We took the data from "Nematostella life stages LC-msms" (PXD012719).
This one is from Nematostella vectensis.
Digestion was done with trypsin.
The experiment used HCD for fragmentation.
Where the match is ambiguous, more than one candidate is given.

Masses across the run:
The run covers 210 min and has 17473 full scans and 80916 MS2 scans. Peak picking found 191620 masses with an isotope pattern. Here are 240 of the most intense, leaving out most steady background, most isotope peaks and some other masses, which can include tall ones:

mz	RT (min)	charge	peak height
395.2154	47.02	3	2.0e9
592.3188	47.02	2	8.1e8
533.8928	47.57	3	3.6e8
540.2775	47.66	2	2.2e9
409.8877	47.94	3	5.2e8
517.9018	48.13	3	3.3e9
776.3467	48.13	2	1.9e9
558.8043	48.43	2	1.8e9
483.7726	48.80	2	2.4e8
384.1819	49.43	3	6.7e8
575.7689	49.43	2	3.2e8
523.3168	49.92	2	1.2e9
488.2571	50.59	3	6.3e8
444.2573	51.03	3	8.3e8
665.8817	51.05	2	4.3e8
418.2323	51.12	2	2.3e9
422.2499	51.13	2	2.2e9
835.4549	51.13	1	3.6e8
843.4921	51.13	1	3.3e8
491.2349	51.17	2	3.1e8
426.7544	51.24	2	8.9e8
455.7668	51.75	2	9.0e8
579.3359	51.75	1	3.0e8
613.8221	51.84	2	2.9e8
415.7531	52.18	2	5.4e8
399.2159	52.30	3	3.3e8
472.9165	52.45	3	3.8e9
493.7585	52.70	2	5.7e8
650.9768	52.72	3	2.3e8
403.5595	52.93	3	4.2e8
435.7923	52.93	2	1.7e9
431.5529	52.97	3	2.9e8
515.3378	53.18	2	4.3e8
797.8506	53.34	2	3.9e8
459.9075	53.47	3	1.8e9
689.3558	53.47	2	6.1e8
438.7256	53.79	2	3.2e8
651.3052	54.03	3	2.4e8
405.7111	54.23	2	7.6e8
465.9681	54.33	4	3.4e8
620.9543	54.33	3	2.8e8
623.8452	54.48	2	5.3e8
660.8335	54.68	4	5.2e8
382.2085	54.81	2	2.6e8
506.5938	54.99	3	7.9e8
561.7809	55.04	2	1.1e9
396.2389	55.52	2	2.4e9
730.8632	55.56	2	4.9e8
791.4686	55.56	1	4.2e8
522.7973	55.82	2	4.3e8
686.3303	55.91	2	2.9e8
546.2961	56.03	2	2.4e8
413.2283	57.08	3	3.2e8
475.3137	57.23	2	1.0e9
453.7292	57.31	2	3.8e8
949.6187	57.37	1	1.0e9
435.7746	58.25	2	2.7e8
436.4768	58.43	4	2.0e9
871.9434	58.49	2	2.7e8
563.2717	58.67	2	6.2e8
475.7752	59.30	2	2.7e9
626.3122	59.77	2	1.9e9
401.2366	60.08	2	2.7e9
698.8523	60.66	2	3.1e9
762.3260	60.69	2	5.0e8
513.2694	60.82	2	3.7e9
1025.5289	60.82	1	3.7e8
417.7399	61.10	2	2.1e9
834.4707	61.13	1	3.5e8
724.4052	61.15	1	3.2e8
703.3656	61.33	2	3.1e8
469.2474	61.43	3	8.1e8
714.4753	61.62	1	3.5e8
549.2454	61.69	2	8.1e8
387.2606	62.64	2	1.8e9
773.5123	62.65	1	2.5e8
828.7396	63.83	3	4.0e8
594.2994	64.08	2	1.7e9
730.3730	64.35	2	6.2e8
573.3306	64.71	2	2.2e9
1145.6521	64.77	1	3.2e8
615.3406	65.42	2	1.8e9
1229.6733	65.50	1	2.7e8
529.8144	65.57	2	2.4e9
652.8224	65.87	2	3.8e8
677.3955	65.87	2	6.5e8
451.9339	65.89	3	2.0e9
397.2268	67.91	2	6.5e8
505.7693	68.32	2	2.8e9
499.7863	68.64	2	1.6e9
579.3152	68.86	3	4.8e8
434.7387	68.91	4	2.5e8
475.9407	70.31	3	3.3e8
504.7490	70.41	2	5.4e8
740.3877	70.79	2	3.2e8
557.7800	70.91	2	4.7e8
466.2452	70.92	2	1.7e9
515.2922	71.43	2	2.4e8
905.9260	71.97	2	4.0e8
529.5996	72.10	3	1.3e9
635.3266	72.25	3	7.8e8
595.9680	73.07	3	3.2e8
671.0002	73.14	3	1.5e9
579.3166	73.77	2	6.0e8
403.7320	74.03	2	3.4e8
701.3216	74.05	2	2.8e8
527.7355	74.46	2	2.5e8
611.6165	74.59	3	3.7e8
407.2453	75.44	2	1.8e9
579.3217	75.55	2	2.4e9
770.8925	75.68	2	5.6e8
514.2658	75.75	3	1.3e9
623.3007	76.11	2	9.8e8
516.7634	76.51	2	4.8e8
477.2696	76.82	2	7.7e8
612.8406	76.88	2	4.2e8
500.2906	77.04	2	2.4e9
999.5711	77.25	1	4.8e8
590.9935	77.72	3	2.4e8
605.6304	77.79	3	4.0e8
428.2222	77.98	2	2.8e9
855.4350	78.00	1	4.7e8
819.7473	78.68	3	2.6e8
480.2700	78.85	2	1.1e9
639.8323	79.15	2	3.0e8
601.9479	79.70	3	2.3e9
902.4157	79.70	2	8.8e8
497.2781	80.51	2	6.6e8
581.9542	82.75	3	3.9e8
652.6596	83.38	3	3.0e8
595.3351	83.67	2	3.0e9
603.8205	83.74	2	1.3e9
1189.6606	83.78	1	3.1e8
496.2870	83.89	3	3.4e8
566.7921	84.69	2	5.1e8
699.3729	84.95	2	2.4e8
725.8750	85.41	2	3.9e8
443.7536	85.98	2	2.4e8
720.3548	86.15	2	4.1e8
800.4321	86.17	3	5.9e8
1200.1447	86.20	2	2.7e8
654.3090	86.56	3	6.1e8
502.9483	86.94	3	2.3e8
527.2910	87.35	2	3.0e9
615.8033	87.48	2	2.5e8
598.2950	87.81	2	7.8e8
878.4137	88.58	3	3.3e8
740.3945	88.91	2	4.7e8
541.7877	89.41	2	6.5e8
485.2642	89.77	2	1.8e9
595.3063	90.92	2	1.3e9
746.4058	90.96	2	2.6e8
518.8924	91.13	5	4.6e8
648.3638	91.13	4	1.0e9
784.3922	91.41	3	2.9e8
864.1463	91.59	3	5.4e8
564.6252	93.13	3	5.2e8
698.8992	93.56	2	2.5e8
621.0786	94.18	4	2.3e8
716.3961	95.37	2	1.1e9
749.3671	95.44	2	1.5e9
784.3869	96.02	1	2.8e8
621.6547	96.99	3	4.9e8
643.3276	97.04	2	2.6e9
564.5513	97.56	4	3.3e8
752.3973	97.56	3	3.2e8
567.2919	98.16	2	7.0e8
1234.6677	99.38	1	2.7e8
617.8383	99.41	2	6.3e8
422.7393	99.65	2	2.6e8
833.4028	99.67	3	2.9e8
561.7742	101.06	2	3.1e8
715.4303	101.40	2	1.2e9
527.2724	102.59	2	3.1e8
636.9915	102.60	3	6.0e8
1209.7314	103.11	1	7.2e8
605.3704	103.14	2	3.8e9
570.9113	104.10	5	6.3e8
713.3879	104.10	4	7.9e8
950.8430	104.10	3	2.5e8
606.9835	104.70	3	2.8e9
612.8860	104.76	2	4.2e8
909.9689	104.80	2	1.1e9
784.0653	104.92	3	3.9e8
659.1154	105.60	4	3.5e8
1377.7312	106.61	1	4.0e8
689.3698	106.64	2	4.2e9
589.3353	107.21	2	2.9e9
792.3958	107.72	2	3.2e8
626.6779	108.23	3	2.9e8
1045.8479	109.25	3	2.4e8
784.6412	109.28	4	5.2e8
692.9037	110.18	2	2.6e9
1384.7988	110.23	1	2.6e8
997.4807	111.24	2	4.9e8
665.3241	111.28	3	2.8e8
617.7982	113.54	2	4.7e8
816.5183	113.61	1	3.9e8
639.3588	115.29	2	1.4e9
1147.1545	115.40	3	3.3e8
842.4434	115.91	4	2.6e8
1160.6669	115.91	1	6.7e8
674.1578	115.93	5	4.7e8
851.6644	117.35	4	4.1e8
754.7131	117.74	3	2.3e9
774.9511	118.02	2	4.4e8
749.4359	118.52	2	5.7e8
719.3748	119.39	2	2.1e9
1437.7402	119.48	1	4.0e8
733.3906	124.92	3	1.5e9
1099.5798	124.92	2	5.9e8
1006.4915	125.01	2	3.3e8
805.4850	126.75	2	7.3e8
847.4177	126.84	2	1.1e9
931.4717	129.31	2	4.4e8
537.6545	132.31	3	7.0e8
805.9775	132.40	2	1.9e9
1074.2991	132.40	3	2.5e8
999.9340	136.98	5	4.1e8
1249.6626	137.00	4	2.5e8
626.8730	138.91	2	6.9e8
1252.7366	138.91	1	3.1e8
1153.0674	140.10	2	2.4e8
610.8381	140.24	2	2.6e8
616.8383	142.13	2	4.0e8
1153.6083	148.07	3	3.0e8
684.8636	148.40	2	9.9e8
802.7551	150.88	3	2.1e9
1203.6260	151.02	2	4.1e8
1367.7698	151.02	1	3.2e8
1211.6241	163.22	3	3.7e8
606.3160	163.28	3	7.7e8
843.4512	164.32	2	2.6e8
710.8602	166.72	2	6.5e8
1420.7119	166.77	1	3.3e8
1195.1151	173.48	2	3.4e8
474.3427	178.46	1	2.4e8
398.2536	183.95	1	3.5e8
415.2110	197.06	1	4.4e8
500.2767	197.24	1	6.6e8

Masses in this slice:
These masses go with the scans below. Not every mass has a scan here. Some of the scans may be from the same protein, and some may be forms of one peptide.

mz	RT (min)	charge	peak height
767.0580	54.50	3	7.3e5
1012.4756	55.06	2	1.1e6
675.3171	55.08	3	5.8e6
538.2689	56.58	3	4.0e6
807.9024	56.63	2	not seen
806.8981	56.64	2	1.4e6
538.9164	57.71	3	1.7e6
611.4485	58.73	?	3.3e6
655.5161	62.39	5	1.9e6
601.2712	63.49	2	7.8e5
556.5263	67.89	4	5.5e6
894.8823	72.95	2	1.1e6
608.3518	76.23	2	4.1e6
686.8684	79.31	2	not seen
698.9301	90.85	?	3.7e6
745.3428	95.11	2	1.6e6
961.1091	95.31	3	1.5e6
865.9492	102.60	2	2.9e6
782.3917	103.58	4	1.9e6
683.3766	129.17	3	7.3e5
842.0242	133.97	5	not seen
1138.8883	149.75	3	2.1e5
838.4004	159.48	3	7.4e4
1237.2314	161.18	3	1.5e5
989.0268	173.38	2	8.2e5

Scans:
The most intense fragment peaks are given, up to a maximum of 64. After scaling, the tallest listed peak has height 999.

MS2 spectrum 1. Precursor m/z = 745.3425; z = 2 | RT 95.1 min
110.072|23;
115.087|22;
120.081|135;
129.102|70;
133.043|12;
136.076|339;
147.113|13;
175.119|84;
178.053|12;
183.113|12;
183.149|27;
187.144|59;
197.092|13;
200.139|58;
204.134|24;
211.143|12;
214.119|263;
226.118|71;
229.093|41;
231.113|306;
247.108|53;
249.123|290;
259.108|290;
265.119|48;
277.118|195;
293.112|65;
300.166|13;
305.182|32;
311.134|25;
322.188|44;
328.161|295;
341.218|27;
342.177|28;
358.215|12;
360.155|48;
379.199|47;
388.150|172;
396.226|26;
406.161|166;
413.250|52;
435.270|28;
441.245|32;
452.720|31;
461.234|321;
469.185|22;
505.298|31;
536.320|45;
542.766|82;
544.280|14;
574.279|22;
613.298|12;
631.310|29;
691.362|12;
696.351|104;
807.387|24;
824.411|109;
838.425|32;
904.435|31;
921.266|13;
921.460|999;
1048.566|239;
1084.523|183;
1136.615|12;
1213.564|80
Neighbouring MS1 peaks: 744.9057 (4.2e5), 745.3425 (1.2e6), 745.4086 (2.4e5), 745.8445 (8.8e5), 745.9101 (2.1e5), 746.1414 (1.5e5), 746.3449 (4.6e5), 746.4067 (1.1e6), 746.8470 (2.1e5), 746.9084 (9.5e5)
Suggested sequence: EFEYPQC(+57.02)TIFR - almost certain, 99%
Peak labels: 175.12 is y1 | 322.19 is y2 | 435.27 is y3 | 536.32 is y4 | 696.35 is y5 | 824.41 is y6 | 921.46 is y7 | 461.23 is y7²⁺ | 1084.52 is y8 | 542.77 is y8²⁺ | 1213.56 is y9 | 277.12 is b2 | 406.16 is b3 | 807.39 is y6-NH3 | 904.44 is y7-NH3 | 452.72 is y7-NH3²⁺ | 259.11 is b2-H2O | 388.15 is b3-H2O | 249.12 is a2 | 226.12 is int(PQ) | 265.12 is int(EY-CO) | 293.11 is int(EY) | 120.08 is immonium F | 133.04 is immonium C(cam) | 136.08 is immonium Y

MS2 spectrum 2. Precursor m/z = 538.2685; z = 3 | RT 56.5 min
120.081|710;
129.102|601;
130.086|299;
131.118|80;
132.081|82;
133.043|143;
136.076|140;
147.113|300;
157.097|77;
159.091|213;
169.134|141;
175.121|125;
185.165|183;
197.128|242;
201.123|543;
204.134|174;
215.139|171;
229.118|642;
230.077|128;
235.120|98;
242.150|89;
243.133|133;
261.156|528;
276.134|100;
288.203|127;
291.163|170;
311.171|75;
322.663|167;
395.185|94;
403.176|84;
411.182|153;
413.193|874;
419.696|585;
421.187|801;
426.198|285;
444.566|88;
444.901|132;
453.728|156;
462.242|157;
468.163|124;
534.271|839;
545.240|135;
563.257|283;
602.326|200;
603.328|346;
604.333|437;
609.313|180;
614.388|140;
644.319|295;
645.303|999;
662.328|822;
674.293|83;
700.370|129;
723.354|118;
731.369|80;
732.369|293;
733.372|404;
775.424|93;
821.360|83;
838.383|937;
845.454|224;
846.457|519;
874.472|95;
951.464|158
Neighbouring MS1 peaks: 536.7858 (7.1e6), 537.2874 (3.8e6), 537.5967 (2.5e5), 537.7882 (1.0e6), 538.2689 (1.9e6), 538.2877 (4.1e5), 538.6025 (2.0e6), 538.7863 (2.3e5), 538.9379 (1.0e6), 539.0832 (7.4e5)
Suggested sequence: FQHPVNDIQLC(+57.02)GGK - almost certain, 99%
Peak labels: 147.11 is y1 | 204.13 is y2 | 261.16 is y3 | 421.19 is y4 | 534.27 is y5 | 662.33 is y6 | 276.13 is b2 | 413.19 is b3 | 609.31 is b5 | 723.35 is b6 | 838.38 is b7 | 419.70 is b7²⁺ | 951.46 is b8 | 129.10 is y1-H2O | 130.09 is y1-NH3 | 403.18 is y4-H2O | 645.30 is y6-NH3 | 395.19 is b3-H2O | 821.36 is b7-NH3 | 411.18 is b7-NH3²⁺ | 169.13 is int(PV-CO) | 197.13 is int(PV) | 201.12 is int(DI-CO) | 229.12 is int(DI) | 230.08 is int(ND) | 235.12 is int(HP) | 242.15 is int(IQ) | 311.17 is int(PVN) | 426.20 is int(PVND) | 120.08 is immonium F | 133.04 is immonium C(cam)

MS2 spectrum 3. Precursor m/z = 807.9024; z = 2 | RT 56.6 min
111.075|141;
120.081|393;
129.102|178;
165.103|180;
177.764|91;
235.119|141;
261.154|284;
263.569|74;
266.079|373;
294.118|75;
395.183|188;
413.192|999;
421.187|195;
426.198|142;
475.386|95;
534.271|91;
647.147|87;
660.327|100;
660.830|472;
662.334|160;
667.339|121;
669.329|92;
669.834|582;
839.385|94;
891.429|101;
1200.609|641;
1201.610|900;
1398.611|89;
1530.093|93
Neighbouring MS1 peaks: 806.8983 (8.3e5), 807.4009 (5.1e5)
Suggested sequence: FQHPVNDIQLC(+57.02)GGK selected as M+2 - highly likely, 90%
Peak labels: 261.15 is y3 | 421.19 is y4 | 534.27 is y5 | 662.33 is y6 | 1200.61 is y11 | 669.33 is y12²⁺ | 413.19 is b3 | 129.10 is y1-H2O | 660.33 is y12-H2O²⁺ | 660.83 is y12-NH3²⁺ | 395.18 is b3-H2O | 235.12 is int(HP) | 426.20 is int(PVND) | 667.34 is int(PVNDIQ) | 120.08 is immonium F | 669.83 is y12²⁺ isotope | 1201.61 is y11 isotope

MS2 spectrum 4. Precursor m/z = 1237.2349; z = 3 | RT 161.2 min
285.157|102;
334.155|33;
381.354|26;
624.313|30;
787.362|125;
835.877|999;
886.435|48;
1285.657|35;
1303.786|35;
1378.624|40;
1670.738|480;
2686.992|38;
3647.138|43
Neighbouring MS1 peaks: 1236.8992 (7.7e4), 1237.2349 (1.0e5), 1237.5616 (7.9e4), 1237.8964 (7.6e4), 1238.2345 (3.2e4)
Suggested sequence: GVQMFDPDGSIMVFWQSLPPC(+57.02)EATEVYSQFSR selected as M+1 - about even, 60%
Peak labels: 624.31 is y5 | 787.36 is y6 | 886.44 is y7 | 1670.74 is y14 | 835.88 is y14²⁺ | 285.16 is b3 | 334.16 is int(FW)

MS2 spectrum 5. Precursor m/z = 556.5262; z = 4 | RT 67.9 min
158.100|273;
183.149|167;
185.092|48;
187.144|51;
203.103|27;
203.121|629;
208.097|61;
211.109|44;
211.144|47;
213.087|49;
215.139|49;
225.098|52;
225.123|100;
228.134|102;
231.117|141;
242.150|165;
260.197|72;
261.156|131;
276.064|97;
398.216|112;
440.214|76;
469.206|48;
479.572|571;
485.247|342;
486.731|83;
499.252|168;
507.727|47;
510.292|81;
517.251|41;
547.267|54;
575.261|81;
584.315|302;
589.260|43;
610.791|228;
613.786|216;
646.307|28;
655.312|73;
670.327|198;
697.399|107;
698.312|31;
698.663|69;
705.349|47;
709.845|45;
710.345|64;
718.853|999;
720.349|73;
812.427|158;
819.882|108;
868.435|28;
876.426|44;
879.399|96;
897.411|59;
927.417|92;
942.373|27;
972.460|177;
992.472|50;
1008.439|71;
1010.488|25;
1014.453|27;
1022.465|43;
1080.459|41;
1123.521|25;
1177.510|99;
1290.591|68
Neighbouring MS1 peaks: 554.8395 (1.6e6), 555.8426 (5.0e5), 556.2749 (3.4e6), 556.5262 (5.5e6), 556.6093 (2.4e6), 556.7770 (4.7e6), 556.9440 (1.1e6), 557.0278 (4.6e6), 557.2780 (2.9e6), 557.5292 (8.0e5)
Suggested sequence: LQETLSSHNGAIC(+57.02)DLVSHGGK - almost certain, 99%
Peak labels: 261.16 is y3 | 398.22 is y4 | 485.25 is y5 | 584.32 is y6 | 697.40 is y7 | 812.43 is y8 | 972.46 is y9 | 486.73 is y9²⁺ | 819.88 is y16²⁺ | 876.43 is y17²⁺ | 242.15 is b2 | 1010.49 is b9 | 655.31 is y13-H2O²⁺ | 225.12 is b2-NH3 | 440.21 is b8-NH3²⁺ | 992.47 is b9-H2O

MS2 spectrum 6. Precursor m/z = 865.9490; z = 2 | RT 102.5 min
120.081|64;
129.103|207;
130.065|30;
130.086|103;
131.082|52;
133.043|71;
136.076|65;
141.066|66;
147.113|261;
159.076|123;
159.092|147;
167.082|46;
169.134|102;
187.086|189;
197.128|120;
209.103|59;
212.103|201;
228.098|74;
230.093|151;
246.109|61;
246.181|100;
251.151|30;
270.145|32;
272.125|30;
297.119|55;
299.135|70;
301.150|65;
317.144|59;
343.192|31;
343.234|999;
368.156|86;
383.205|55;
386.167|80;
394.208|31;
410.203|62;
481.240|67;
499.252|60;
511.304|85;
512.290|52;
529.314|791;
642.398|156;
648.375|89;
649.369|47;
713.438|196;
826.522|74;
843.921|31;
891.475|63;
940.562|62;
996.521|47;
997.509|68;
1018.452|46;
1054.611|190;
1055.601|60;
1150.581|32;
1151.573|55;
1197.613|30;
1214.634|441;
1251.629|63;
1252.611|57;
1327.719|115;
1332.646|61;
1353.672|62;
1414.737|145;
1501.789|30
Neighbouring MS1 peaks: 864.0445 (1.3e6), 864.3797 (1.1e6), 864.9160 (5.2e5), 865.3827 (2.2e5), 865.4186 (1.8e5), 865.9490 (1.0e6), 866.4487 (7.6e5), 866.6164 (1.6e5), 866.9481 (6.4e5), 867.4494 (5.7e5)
Suggested sequence: ASASSLC(+57.02)NNLAIWPVK - almost certain, 99%
Peak labels: 147.11 is y1 | 246.18 is y2 | 343.23 is y3 | 529.31 is y4 | 642.40 is y5 | 713.44 is y6 | 826.52 is y7 | 940.56 is y8 | 1054.61 is y9 | 1214.63 is y10 | 1327.72 is y11 | 1414.74 is y12 | 1501.79 is y13 | 159.08 is b2 | 317.14 is b4 | 1018.45 is b10 | 129.10 is y1-H2O | 130.09 is y1-NH3 | 511.30 is y4-H2O | 512.29 is y4-NH3 | 1197.61 is y10-NH3 | 141.07 is b2-H2O | 212.10 is b3-H2O | 299.14 is b4-H2O | 386.17 is b5-H2O | 499.25 is b6-H2O | 131.08 is a2 | 169.13 is int(PV-CO) | 197.13 is int(PV) | 228.10 is int(SAS-H2O) | 246.11 is int(SAS) | 383.21 is int(WPV) | 133.04 is immonium C(cam) | 159.09 is immonium W

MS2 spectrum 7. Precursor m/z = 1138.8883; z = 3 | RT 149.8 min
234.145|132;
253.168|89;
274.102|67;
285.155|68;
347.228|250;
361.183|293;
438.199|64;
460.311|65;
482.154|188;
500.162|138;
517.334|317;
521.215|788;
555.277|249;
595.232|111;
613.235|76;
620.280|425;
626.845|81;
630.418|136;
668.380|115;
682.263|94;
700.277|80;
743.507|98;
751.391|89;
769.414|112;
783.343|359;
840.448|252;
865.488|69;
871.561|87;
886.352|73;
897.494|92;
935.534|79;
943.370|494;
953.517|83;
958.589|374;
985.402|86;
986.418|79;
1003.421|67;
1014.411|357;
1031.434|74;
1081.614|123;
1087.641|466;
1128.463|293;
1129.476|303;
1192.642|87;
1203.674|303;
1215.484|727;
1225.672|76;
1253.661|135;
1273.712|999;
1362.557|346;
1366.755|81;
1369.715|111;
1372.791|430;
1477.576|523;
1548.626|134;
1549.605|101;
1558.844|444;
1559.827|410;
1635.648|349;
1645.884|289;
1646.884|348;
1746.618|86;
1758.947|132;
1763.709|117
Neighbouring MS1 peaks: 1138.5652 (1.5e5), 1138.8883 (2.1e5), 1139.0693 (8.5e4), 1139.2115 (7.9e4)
Suggested sequence: GVEPTALTALTQAINGLQSADFSNAC(+57.02)YVC(+57.02)GER selected as M+1 - more likely than not, 65% / GVEPTALTALTQAIN(+0.98)GLQSADFSNAC(+57.02)YVC(+57.02)GER - less likely, 25%
Peak labels, assuming the first: 361.18 is y3 | 521.22 is y4 | 620.28 is y5 | 783.34 is y6 | 943.37 is y7 | 1014.41 is y8 | 1128.46 is y9 | 1215.48 is y10 | 1362.56 is y11 | 1477.58 is y12 | 1548.63 is y13 | 1635.65 is y14 | 1763.71 is y15 | 555.28 is b6 | 769.41 is b8 | 840.45 is b9 | 953.52 is b10 | 1253.66 is b13 | 1366.76 is b14 | 751.39 is b8-H2O | 1225.67 is a13 | 274.10 is int(SAD) | 285.16 is int(ING) | 1129.48 is y9 isotope

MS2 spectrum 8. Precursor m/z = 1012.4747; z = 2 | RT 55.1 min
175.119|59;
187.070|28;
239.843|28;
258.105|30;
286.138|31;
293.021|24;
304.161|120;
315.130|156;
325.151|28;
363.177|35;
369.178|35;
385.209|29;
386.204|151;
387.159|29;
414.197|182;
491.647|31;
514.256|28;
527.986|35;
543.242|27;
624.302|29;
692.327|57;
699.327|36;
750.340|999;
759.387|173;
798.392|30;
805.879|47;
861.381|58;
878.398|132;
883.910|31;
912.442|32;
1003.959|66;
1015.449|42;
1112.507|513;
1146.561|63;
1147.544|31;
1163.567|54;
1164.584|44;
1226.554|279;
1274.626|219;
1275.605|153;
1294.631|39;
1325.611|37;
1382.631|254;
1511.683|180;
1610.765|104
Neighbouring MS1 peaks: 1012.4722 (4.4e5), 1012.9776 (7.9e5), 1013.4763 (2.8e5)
Suggested sequence: GAEGVVEGVNPHQPGYEER - almost certain, 99%
Peak labels: 175.12 is y1 | 304.16 is y2 | 750.34 is y6 | 878.40 is y7 | 1015.45 is y8 | 1112.51 is y9 | 1226.55 is y10 | 1325.61 is y11 | 1382.63 is y12 | 1511.68 is y13 | 1610.77 is y14 | 805.88 is y14²⁺ | 883.91 is y16²⁺ | 258.11 is b3 | 315.13 is b4 | 414.20 is b5 | 699.33 is b8 | 798.39 is b9 | 912.44 is b10 | 1146.56 is b12 | 1274.63 is b13 | 861.38 is y7-NH3 | 624.30 is b7-H2O | 386.20 is a5 | 1003.96 is precursor-NH3²⁺ | 187.07 is int(EG) | 286.14 is int(EGV) | 363.18 is int(PHQ) | 385.21 is int(EGVV)

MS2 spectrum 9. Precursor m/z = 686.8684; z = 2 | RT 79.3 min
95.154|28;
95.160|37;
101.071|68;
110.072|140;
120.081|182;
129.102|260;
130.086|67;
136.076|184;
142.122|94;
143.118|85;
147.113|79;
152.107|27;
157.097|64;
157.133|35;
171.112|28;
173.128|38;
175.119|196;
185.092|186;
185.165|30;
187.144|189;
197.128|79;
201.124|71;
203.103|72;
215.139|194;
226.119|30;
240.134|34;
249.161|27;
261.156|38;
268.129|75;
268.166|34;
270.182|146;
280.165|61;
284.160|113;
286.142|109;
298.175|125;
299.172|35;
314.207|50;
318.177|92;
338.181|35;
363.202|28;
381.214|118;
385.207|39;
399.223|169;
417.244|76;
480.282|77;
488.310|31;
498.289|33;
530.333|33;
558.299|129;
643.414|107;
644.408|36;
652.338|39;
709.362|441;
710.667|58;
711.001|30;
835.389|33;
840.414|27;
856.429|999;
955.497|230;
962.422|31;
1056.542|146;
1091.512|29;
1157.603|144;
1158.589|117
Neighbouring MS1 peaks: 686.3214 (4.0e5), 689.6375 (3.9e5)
Suggested sequence: LTTTVFGSQVYR selected as M+1 - almost certain, 99%
Peak labels: 175.12 is y1 | 338.18 is y2 | 652.34 is y5 | 709.36 is y6 | 856.43 is y7 | 955.50 is y8 | 1056.54 is y9 | 1157.60 is y10 | 215.14 is b2 | 197.13 is b2-H2O | 298.18 is b3-H2O | 399.22 is b4-H2O | 498.29 is b5-H2O | 187.14 is a2 | 173.13 is int(TV-CO) | 185.09 is int(TT-H2O) | 201.12 is int(TV) | 203.10 is int(TT) | 101.07 is immonium Q | 120.08 is immonium F | 136.08 is immonium Y

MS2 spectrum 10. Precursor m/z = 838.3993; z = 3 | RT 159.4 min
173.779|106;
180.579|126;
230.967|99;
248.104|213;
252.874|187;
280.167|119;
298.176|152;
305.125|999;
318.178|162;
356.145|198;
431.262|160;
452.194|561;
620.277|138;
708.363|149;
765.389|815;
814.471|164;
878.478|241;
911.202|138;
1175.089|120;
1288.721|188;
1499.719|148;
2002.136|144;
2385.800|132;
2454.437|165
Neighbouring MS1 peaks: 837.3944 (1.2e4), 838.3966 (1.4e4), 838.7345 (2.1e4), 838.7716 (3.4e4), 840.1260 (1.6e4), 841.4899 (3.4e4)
Suggested sequence: (+43.01)-GFGFVSFETPEEAEEAVNVLNGK - about even, 40%
Peak labels: 318.18 is y3 | 431.26 is y4 | 248.10 is b2 | 305.13 is b3 | 452.19 is b4 | 356.15 is int(PEE)

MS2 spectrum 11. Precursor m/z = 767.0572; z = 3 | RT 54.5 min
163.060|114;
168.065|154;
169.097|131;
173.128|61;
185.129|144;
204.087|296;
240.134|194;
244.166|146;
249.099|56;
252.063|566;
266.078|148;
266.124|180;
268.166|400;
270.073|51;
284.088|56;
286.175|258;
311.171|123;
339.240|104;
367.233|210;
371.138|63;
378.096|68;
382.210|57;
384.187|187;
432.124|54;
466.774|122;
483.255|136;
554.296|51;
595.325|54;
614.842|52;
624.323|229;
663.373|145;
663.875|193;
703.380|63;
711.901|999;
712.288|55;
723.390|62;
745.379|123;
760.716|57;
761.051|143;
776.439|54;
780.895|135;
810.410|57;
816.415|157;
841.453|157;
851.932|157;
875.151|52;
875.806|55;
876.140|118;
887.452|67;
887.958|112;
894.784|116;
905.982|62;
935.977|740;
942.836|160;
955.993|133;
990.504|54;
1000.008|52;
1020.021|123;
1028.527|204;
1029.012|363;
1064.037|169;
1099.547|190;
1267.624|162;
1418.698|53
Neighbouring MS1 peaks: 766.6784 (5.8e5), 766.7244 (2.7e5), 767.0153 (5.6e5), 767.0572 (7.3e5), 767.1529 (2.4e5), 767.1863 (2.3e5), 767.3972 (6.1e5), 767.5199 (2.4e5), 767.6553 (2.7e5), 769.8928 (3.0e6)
Suggested sequence: QMQTQMQPPPAQPPARPAAPR selected as M+1 - highly likely, 85%
Peak labels: 466.77 is y9²⁺ | 614.84 is y12²⁺ | 663.37 is y13²⁺ | 711.90 is y14²⁺ | 841.45 is y16²⁺ | 955.99 is y18²⁺ | 1020.02 is y19²⁺ | 703.38 is y14-NH3²⁺ | 371.14 is b3-NH3 | 760.72 is precursor-H2O³⁺ | 761.05 is precursor-NH3³⁺ | 240.13 is int(PAA) | 663.88 is y13²⁺ isotope

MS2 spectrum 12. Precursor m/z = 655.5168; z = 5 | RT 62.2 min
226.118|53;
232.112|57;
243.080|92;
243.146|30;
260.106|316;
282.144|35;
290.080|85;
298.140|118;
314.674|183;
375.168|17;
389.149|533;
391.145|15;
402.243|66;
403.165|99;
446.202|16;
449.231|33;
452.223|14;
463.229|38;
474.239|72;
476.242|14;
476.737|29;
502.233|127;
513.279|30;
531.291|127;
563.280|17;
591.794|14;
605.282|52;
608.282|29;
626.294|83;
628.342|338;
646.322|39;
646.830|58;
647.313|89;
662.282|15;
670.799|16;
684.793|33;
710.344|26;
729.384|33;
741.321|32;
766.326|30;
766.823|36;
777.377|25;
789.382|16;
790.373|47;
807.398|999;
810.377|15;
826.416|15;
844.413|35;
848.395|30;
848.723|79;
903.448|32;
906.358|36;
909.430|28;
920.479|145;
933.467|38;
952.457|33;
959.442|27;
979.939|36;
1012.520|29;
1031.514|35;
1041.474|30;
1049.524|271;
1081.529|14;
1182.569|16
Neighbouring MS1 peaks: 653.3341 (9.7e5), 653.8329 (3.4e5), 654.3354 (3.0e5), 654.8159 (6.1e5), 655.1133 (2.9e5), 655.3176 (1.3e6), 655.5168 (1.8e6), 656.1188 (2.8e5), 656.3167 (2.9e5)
Suggested sequence: GYNKYPYC(+57.02)NAHYPTTKPTTVADTPENLR selected as M+2 - highly likely, 90%
Peak labels: 402.24 is y3 | 531.29 is y4 | 628.34 is y5 | 314.67 is y5²⁺ | 729.38 is y6 | 844.41 is y7 | 463.23 is b4 | 626.29 is b5 | 684.79 is b11²⁺ | 766.33 is b12²⁺ | 979.94 is b16²⁺ | 848.40 is b22³⁺ | 513.28 is y4-H2O | 826.42 is y7-H2O | 449.23 is y8-H2O²⁺ | 446.20 is b4-NH3 | 608.28 is b5-H2O | 766.82 is b12²⁺ isotope | 848.72 is b22³⁺ isotope

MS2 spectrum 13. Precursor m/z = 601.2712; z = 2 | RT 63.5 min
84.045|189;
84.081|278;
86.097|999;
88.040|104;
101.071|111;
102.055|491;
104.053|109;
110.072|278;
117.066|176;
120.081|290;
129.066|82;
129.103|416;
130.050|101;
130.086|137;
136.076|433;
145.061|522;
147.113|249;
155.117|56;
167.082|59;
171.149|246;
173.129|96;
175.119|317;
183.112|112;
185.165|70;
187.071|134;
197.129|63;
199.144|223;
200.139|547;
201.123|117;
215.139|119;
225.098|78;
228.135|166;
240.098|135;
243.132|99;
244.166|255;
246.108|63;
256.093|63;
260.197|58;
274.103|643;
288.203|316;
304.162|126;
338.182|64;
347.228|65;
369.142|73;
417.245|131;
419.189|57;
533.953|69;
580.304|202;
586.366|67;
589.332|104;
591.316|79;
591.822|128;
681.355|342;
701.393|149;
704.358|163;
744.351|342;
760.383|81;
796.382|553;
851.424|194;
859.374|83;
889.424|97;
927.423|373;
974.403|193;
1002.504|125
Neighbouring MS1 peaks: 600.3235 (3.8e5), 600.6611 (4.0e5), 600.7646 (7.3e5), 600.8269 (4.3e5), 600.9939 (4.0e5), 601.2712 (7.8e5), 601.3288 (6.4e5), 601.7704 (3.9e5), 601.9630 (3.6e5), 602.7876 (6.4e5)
Suggested sequence: NLDDPIDDER - highly likely, 90%
Peak labels: 175.12 is y1 | 304.16 is y2 | 419.19 is y3 | 744.35 is y6 | 859.37 is y7 | 974.40 is y8 | 228.14 is b2 | 200.14 is a2 | 84.05 is immonium E-H2O | 86.10 is immonium L/I | 88.04 is immonium D | 102.06 is immonium E
Likely also present: SGEMDTYELR, charge 2, m/z 600.76; its peaks: 145.06 is b2 | 274.10 is b3 | 288.20 is y2 | 417.25 is y3 | 681.36 is y5 | 796.38 is y6 | 927.42 is y7

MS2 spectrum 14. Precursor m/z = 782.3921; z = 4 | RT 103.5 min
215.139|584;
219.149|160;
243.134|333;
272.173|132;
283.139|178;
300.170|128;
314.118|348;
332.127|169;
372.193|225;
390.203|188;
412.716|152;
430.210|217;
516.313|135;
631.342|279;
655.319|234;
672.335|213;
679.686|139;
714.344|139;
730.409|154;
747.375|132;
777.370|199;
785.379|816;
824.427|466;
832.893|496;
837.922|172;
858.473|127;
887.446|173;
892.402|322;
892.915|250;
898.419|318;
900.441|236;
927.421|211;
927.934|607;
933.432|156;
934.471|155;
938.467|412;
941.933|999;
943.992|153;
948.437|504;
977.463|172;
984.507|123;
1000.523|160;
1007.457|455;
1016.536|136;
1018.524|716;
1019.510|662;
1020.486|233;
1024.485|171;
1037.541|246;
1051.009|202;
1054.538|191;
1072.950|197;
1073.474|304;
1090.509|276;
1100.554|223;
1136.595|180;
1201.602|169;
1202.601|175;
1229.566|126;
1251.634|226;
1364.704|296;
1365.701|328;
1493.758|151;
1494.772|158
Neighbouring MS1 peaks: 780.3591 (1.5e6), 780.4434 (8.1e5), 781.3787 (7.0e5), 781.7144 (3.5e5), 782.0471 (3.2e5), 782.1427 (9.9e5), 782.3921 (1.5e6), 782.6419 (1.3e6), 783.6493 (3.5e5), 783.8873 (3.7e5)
Suggested sequence: KQNLDDAYAAPANFLEIDVVNPETHGVGK selected as M+1 - highly likely, 85%
Peak labels: 243.13 is y7³⁺ | 824.43 is y8 | 412.72 is y8²⁺ | 938.47 is y9 | 1037.54 is y10 | 1136.60 is y11 | 1251.63 is y12 | 1364.70 is y13 | 1493.76 is y14 | 747.38 is y14²⁺ | 934.47 is y17²⁺ | 1018.52 is y19²⁺ | 714.34 is b6 | 785.38 is b7 | 948.44 is b8 | 1090.51 is b10 | 1019.51 is y10-H2O | 1073.47 is b10-NH3 | 283.14 is int(PAN) | 372.19 is int(FLE-H2O) | 390.20 is int(FLE) | 430.21 is int(PANF) | 672.34 is int(PANFLE) | 1365.70 is y13 isotope | 1494.77 is y14 isotope

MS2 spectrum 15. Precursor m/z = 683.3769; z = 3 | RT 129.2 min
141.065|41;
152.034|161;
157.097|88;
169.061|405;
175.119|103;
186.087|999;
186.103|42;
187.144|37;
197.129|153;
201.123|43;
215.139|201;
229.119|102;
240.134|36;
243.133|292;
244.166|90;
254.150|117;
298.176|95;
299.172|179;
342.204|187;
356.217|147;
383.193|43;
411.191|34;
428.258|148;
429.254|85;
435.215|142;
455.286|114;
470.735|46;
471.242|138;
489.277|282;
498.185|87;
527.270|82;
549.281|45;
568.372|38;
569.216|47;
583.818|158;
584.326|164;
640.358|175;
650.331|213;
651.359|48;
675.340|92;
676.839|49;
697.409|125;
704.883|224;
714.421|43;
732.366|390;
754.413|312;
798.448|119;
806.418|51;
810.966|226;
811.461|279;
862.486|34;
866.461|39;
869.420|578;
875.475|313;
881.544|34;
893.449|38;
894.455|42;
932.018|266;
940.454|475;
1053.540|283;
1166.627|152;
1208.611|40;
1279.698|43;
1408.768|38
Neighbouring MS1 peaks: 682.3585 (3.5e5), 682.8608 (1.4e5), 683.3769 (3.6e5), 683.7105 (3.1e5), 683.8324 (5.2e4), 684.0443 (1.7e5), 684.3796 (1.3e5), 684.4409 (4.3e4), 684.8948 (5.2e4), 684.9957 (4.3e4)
Suggested sequence: GQIEIVELLLAHGADINSR - almost certain, 99%
Peak labels: 175.12 is y1 | 489.28 is y4 | 675.34 is y6 | 732.37 is y7 | 869.42 is y8 | 435.22 is y8²⁺ | 940.45 is y9 | 470.74 is y9²⁺ | 1053.54 is y10 | 527.27 is y10²⁺ | 1166.63 is y11 | 583.82 is y11²⁺ | 1279.70 is y12 | 1408.77 is y13 | 704.88 is y13²⁺ | 754.41 is y14²⁺ | 810.97 is y15²⁺ | 875.48 is y16²⁺ | 932.02 is y17²⁺ | 186.09 is b2 | 299.17 is b3 | 640.36 is b6 | 866.46 is y16-H2O²⁺ | 169.06 is b2-NH3 | 411.19 is b4-NH3 | 201.12 is int(VE-CO) | 215.14 is int(IE-CO) | 229.12 is int(VE) | 243.13 is int(IE) | 342.20 is int(EIV) | 356.22 is int(IEI) | 455.29 is int(IEIV) | 471.24 is int(EIVE) | 811.46 is y15²⁺ isotope

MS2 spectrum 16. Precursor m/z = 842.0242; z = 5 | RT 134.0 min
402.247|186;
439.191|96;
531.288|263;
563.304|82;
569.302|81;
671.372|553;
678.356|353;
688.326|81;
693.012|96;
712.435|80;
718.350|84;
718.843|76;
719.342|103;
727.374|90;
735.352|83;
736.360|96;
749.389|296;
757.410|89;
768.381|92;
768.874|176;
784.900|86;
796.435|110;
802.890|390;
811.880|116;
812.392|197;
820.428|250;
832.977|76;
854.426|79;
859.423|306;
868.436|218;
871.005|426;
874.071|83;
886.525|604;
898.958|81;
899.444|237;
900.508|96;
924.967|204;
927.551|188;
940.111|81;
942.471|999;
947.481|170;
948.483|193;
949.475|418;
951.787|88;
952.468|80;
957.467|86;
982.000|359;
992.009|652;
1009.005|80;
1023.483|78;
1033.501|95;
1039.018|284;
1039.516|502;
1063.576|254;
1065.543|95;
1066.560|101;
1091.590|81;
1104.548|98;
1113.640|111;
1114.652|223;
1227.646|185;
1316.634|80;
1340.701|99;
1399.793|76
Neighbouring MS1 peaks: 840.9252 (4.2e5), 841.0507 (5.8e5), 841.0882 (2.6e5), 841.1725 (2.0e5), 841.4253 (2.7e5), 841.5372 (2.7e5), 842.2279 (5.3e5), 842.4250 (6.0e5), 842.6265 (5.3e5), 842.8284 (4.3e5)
Suggested sequence: TAAQMAAFVGHHDVVSLINNFVSIDDLNYYTKPQGLEK - highly likely, 90%
Peak labels: 671.37 is y6 | 900.51 is y8 | 1063.58 is y9 | 1340.70 is y11 | 727.37 is y12²⁺ | 784.90 is y13²⁺ | 898.96 is y15²⁺ | 942.47 is y16²⁺ | 992.01 is y17²⁺ | 1065.54 is y18²⁺ | 718.84 is b14²⁺ | 768.38 is b15²⁺ | 811.88 is b16²⁺ | 868.44 is b17²⁺ | 924.97 is b18²⁺ | 982.00 is b19²⁺ | 1039.02 is b20²⁺ | 693.01 is b20³⁺ | 802.89 is b16-H2O²⁺ | 859.42 is b17-H2O²⁺ | 719.34 is b14²⁺ isotope | 1039.52 is b20²⁺ isotope

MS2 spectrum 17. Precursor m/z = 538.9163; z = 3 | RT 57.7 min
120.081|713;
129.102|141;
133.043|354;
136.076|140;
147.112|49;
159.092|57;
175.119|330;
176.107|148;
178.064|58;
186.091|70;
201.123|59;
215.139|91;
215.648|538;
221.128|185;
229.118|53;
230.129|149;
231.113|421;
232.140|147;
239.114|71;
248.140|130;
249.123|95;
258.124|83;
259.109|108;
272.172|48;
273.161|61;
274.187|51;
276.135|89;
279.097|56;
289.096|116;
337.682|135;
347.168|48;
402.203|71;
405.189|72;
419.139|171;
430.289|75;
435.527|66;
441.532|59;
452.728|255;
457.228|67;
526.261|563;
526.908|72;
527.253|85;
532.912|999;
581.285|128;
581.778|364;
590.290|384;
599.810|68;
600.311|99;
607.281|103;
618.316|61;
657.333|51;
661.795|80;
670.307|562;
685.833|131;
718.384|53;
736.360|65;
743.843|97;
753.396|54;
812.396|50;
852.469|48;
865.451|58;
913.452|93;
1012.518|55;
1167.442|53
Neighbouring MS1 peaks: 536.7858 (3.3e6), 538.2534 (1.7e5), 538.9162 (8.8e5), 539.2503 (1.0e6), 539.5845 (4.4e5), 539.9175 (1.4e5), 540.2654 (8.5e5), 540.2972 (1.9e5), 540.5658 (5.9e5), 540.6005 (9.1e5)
Suggested sequence: QFC(+57.02)QFTEEDVRR - almost certain, 99%
Peak labels: 175.12 is y1 | 430.29 is y3 | 215.65 is y3²⁺ | 273.16 is y4²⁺ | 337.68 is y5²⁺ | 402.20 is y6²⁺ | 452.73 is y7²⁺ | 526.26 is y8²⁺ | 590.29 is y9²⁺ | 670.31 is y10²⁺ | 743.84 is y11²⁺ | 276.14 is b2 | 657.33 is y5-NH3 | 581.29 is y9-H2O²⁺ | 581.78 is y9-NH3²⁺ | 661.80 is y10-NH3²⁺ | 258.12 is b2-H2O | 259.11 is b2-NH3 | 419.14 is b3-NH3 | 1167.44 is b9-H2O | 248.14 is a2 | 532.91 is precursor-H2O³⁺ | 221.13 is int(FT-CO) | 231.11 is int(FT-H2O) | 249.12 is int(FT) | 289.10 is int(C(+57.02)Q) | 120.08 is immonium F | 133.04 is immonium C(cam)

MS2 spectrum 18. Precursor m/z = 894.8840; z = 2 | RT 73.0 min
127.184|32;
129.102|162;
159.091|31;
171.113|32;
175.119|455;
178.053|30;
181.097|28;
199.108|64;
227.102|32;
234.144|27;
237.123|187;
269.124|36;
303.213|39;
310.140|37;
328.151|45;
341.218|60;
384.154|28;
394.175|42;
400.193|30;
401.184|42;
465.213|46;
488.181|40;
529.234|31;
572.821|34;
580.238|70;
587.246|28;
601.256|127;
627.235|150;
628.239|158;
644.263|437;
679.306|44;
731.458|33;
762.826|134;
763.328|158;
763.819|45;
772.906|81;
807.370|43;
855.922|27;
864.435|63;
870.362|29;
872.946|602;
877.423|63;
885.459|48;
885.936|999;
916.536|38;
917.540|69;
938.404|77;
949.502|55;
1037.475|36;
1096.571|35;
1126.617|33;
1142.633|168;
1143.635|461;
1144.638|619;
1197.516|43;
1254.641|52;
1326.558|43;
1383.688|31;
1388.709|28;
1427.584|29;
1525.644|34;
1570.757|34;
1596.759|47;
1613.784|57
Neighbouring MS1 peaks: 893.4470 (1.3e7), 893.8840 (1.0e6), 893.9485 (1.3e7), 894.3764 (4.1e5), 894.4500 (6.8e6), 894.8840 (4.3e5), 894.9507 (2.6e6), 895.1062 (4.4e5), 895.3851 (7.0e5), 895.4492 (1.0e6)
Suggested sequence: TYPTEC(+57.02)VMQVDAC(+57.02)SK - highly likely, 90%
Peak labels: 234.14 is y2 | 394.18 is y3 | 465.21 is y4 | 580.24 is y5 | 679.31 is y6 | 807.37 is y7 | 938.40 is y8 | 1037.48 is y9 | 1326.56 is y11 | 1427.58 is y12 | 762.83 is y13²⁺ | 129.10 is y1-H2O | 237.12 is a2 | 763.33 is y13²⁺ isotope

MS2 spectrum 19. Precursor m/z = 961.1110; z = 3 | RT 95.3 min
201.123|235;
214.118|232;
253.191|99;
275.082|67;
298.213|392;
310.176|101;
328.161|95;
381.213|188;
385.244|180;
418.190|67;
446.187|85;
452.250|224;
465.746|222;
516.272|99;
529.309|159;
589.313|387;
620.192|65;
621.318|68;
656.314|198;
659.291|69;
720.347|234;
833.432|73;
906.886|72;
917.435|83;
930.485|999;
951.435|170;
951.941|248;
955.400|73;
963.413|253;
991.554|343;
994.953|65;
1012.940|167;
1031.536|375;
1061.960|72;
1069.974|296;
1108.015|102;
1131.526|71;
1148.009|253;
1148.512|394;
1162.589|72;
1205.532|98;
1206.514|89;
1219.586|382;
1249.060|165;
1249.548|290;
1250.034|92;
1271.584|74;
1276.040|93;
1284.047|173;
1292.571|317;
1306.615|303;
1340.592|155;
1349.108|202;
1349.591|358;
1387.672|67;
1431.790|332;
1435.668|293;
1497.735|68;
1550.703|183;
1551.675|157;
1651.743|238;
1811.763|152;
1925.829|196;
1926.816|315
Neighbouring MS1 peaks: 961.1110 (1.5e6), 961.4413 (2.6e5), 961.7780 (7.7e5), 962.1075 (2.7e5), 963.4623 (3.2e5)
Suggested sequence: AILSSDGVNVNC(+57.02)TDESGMTPLMHAAYK - almost certain, 99%
Peak labels: 310.18 is y2 | 381.21 is y3 | 452.25 is y4 | 589.31 is y5 | 720.35 is y6 | 833.43 is y7 | 930.49 is y8 | 465.75 is y8²⁺ | 1031.54 is y9 | 516.27 is y9²⁺ | 1162.59 is y10 | 1219.59 is y11 | 1306.62 is y12 | 1435.67 is y13 | 1550.70 is y14 | 1651.74 is y15 | 1811.76 is y16 | 1925.83 is y17 | 963.41 is y17²⁺ | 1012.94 is y18²⁺ | 1069.97 is y19²⁺ | 1148.01 is y21²⁺ | 1205.53 is y22²⁺ | 1249.06 is y23²⁺ | 1292.57 is y24²⁺ | 1349.11 is y25²⁺ | 298.21 is b3 | 385.24 is b4 | 1284.05 is y24-NH3²⁺ | 1340.59 is y25-NH3²⁺ | 1206.51 is b23-H2O²⁺ | 201.12 is int(LS) | 214.12 is int(VN) | 275.08 is int(NC(+57.02)) | 328.16 is int(NVN) | 621.32 is int(PLMHAA) | 1148.51 is y21²⁺ isotope

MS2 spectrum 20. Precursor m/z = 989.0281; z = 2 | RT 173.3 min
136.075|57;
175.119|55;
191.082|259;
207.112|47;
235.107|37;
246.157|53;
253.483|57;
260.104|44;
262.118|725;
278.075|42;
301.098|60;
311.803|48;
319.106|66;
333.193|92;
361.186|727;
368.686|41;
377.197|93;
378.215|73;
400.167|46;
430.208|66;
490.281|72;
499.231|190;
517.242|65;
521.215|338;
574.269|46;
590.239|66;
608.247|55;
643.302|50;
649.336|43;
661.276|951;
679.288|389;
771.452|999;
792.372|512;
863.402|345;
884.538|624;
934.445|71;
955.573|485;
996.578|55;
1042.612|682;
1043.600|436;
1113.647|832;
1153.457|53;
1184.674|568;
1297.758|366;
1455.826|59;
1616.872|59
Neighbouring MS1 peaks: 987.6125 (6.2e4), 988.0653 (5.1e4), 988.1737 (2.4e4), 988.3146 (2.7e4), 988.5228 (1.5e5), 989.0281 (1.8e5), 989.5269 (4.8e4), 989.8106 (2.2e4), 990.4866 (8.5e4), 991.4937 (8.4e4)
Suggested sequence: no confident match

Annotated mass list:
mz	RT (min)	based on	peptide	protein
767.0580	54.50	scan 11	QMQTQMQPPPAQPPARPAAPR selected as M+1	lasp2
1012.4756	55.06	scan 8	GAEGVVEGVNPHQPGYEER	lasp2
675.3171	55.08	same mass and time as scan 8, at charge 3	GAEGVVEGVNPHQPGYEER	lasp2
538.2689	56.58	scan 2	FQHPVNDIQLC(+57.02)GGK	WD repeat-containing protein 54 beta-propeller domain-containing protein (A7S438)
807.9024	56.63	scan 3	FQHPVNDIQLC(+57.02)GGK selected as M+2	WD repeat-containing protein 54 beta-propeller domain-containing protein (A7S438)
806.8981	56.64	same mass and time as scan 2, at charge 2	FQHPVNDIQLC(+57.02)GGK	WD repeat-containing protein 54 beta-propeller domain-containing protein (A7S438)
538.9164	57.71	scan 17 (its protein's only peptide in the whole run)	QFC(+57.02)QFTEEDVRR	2'-phosphotransferase (A7RIZ2) (rests on one peptide)
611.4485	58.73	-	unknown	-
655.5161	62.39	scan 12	GYNKYPYC(+57.02)NAHYPTTKPTTVADTPENLR selected as M+2	lasp2
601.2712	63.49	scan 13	NLDDPIDDER	Polyadenylate-binding protein (A7SSV8)
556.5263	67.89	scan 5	LQETLSSHNGAIC(+57.02)DLVSHGGK	WD repeat-containing protein 54 beta-propeller domain-containing protein (A7S438)
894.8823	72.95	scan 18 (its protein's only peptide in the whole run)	TYPTEC(+57.02)VMQVDAC(+57.02)SK	Kazal-like domain-containing protein (A7TB37) (rests on one peptide)
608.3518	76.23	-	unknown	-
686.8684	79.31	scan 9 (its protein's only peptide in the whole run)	LTTTVFGSQVYR selected as M+1	Mitochondrial carrier homolog 2 (A7SSN1) (rests on one peptide)
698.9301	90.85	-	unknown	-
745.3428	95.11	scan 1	EFEYPQC(+57.02)TIFR	MYND-type domain-containing protein (A7RER7)
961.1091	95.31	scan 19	AILSSDGVNVNC(+57.02)TDESGMTPLMHAAYK	MYND-type domain-containing protein (A7RER7)
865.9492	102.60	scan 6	ASASSLC(+57.02)NNLAIWPVK	WD repeat-containing protein 54 beta-propeller domain-containing protein (A7S438)
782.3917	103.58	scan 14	KQNLDDAYAAPANFLEIDVVNPETHGVGK selected as M+1	Sorting nexin-3 (A7SD93)
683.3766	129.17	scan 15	GQIEIVELLLAHGADINSR	MYND-type domain-containing protein (A7RER7)
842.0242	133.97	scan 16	TAAQMAAFVGHHDVVSLINNFVSIDDLNYYTKPQGLEK	MYND-type domain-containing protein (A7RER7)
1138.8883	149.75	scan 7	GVEPTALTALTQAINGLQSADFSNAC(+57.02)YVC(+57.02)GER selected as M+1 (uncertain)	MYND-type domain-containing protein (A7RER7)
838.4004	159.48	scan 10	(+43.01)-GFGFVSFETPEEAEEAVNVLNGK (only a guess)	Polyadenylate-binding protein (A7SSV8), if the peptide is right
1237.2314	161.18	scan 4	GVQMFDPDGSIMVFWQSLPPC(+57.02)EATEVYSQFSR selected as M+1 (uncertain)	WD repeat-containing protein 54 beta-propeller domain-containing protein (A7S438), if the peptide is right
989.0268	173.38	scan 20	unknown	-

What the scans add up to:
- Scans 1, 7, 15, 16 and 19: 5 peptides of MYND-type domain-containing protein (NEMVEDRAFT_v1g196111, A7RER7). These scans cover residues 25-70, 110-147, 268-278 and 290-321 of its 430 residues.
- Scans 2, 3, 5 and 6: 3 peptides of WD repeat-containing protein 54 beta-propeller domain-containing protein (NEMVEDRAFT_v1g166198, A7S438). These scans cover residues 12-27, 156-176 and 287-300 of its 324 residues. Scan 4 may belong here too.
- Scans 8, 11 and 12: 3 peptides of LIM and SH3 domain protein 2 (lasp2, I2G9D1). These scans cover residues 46-73, 136-154 and 168-188 of its 243 residues.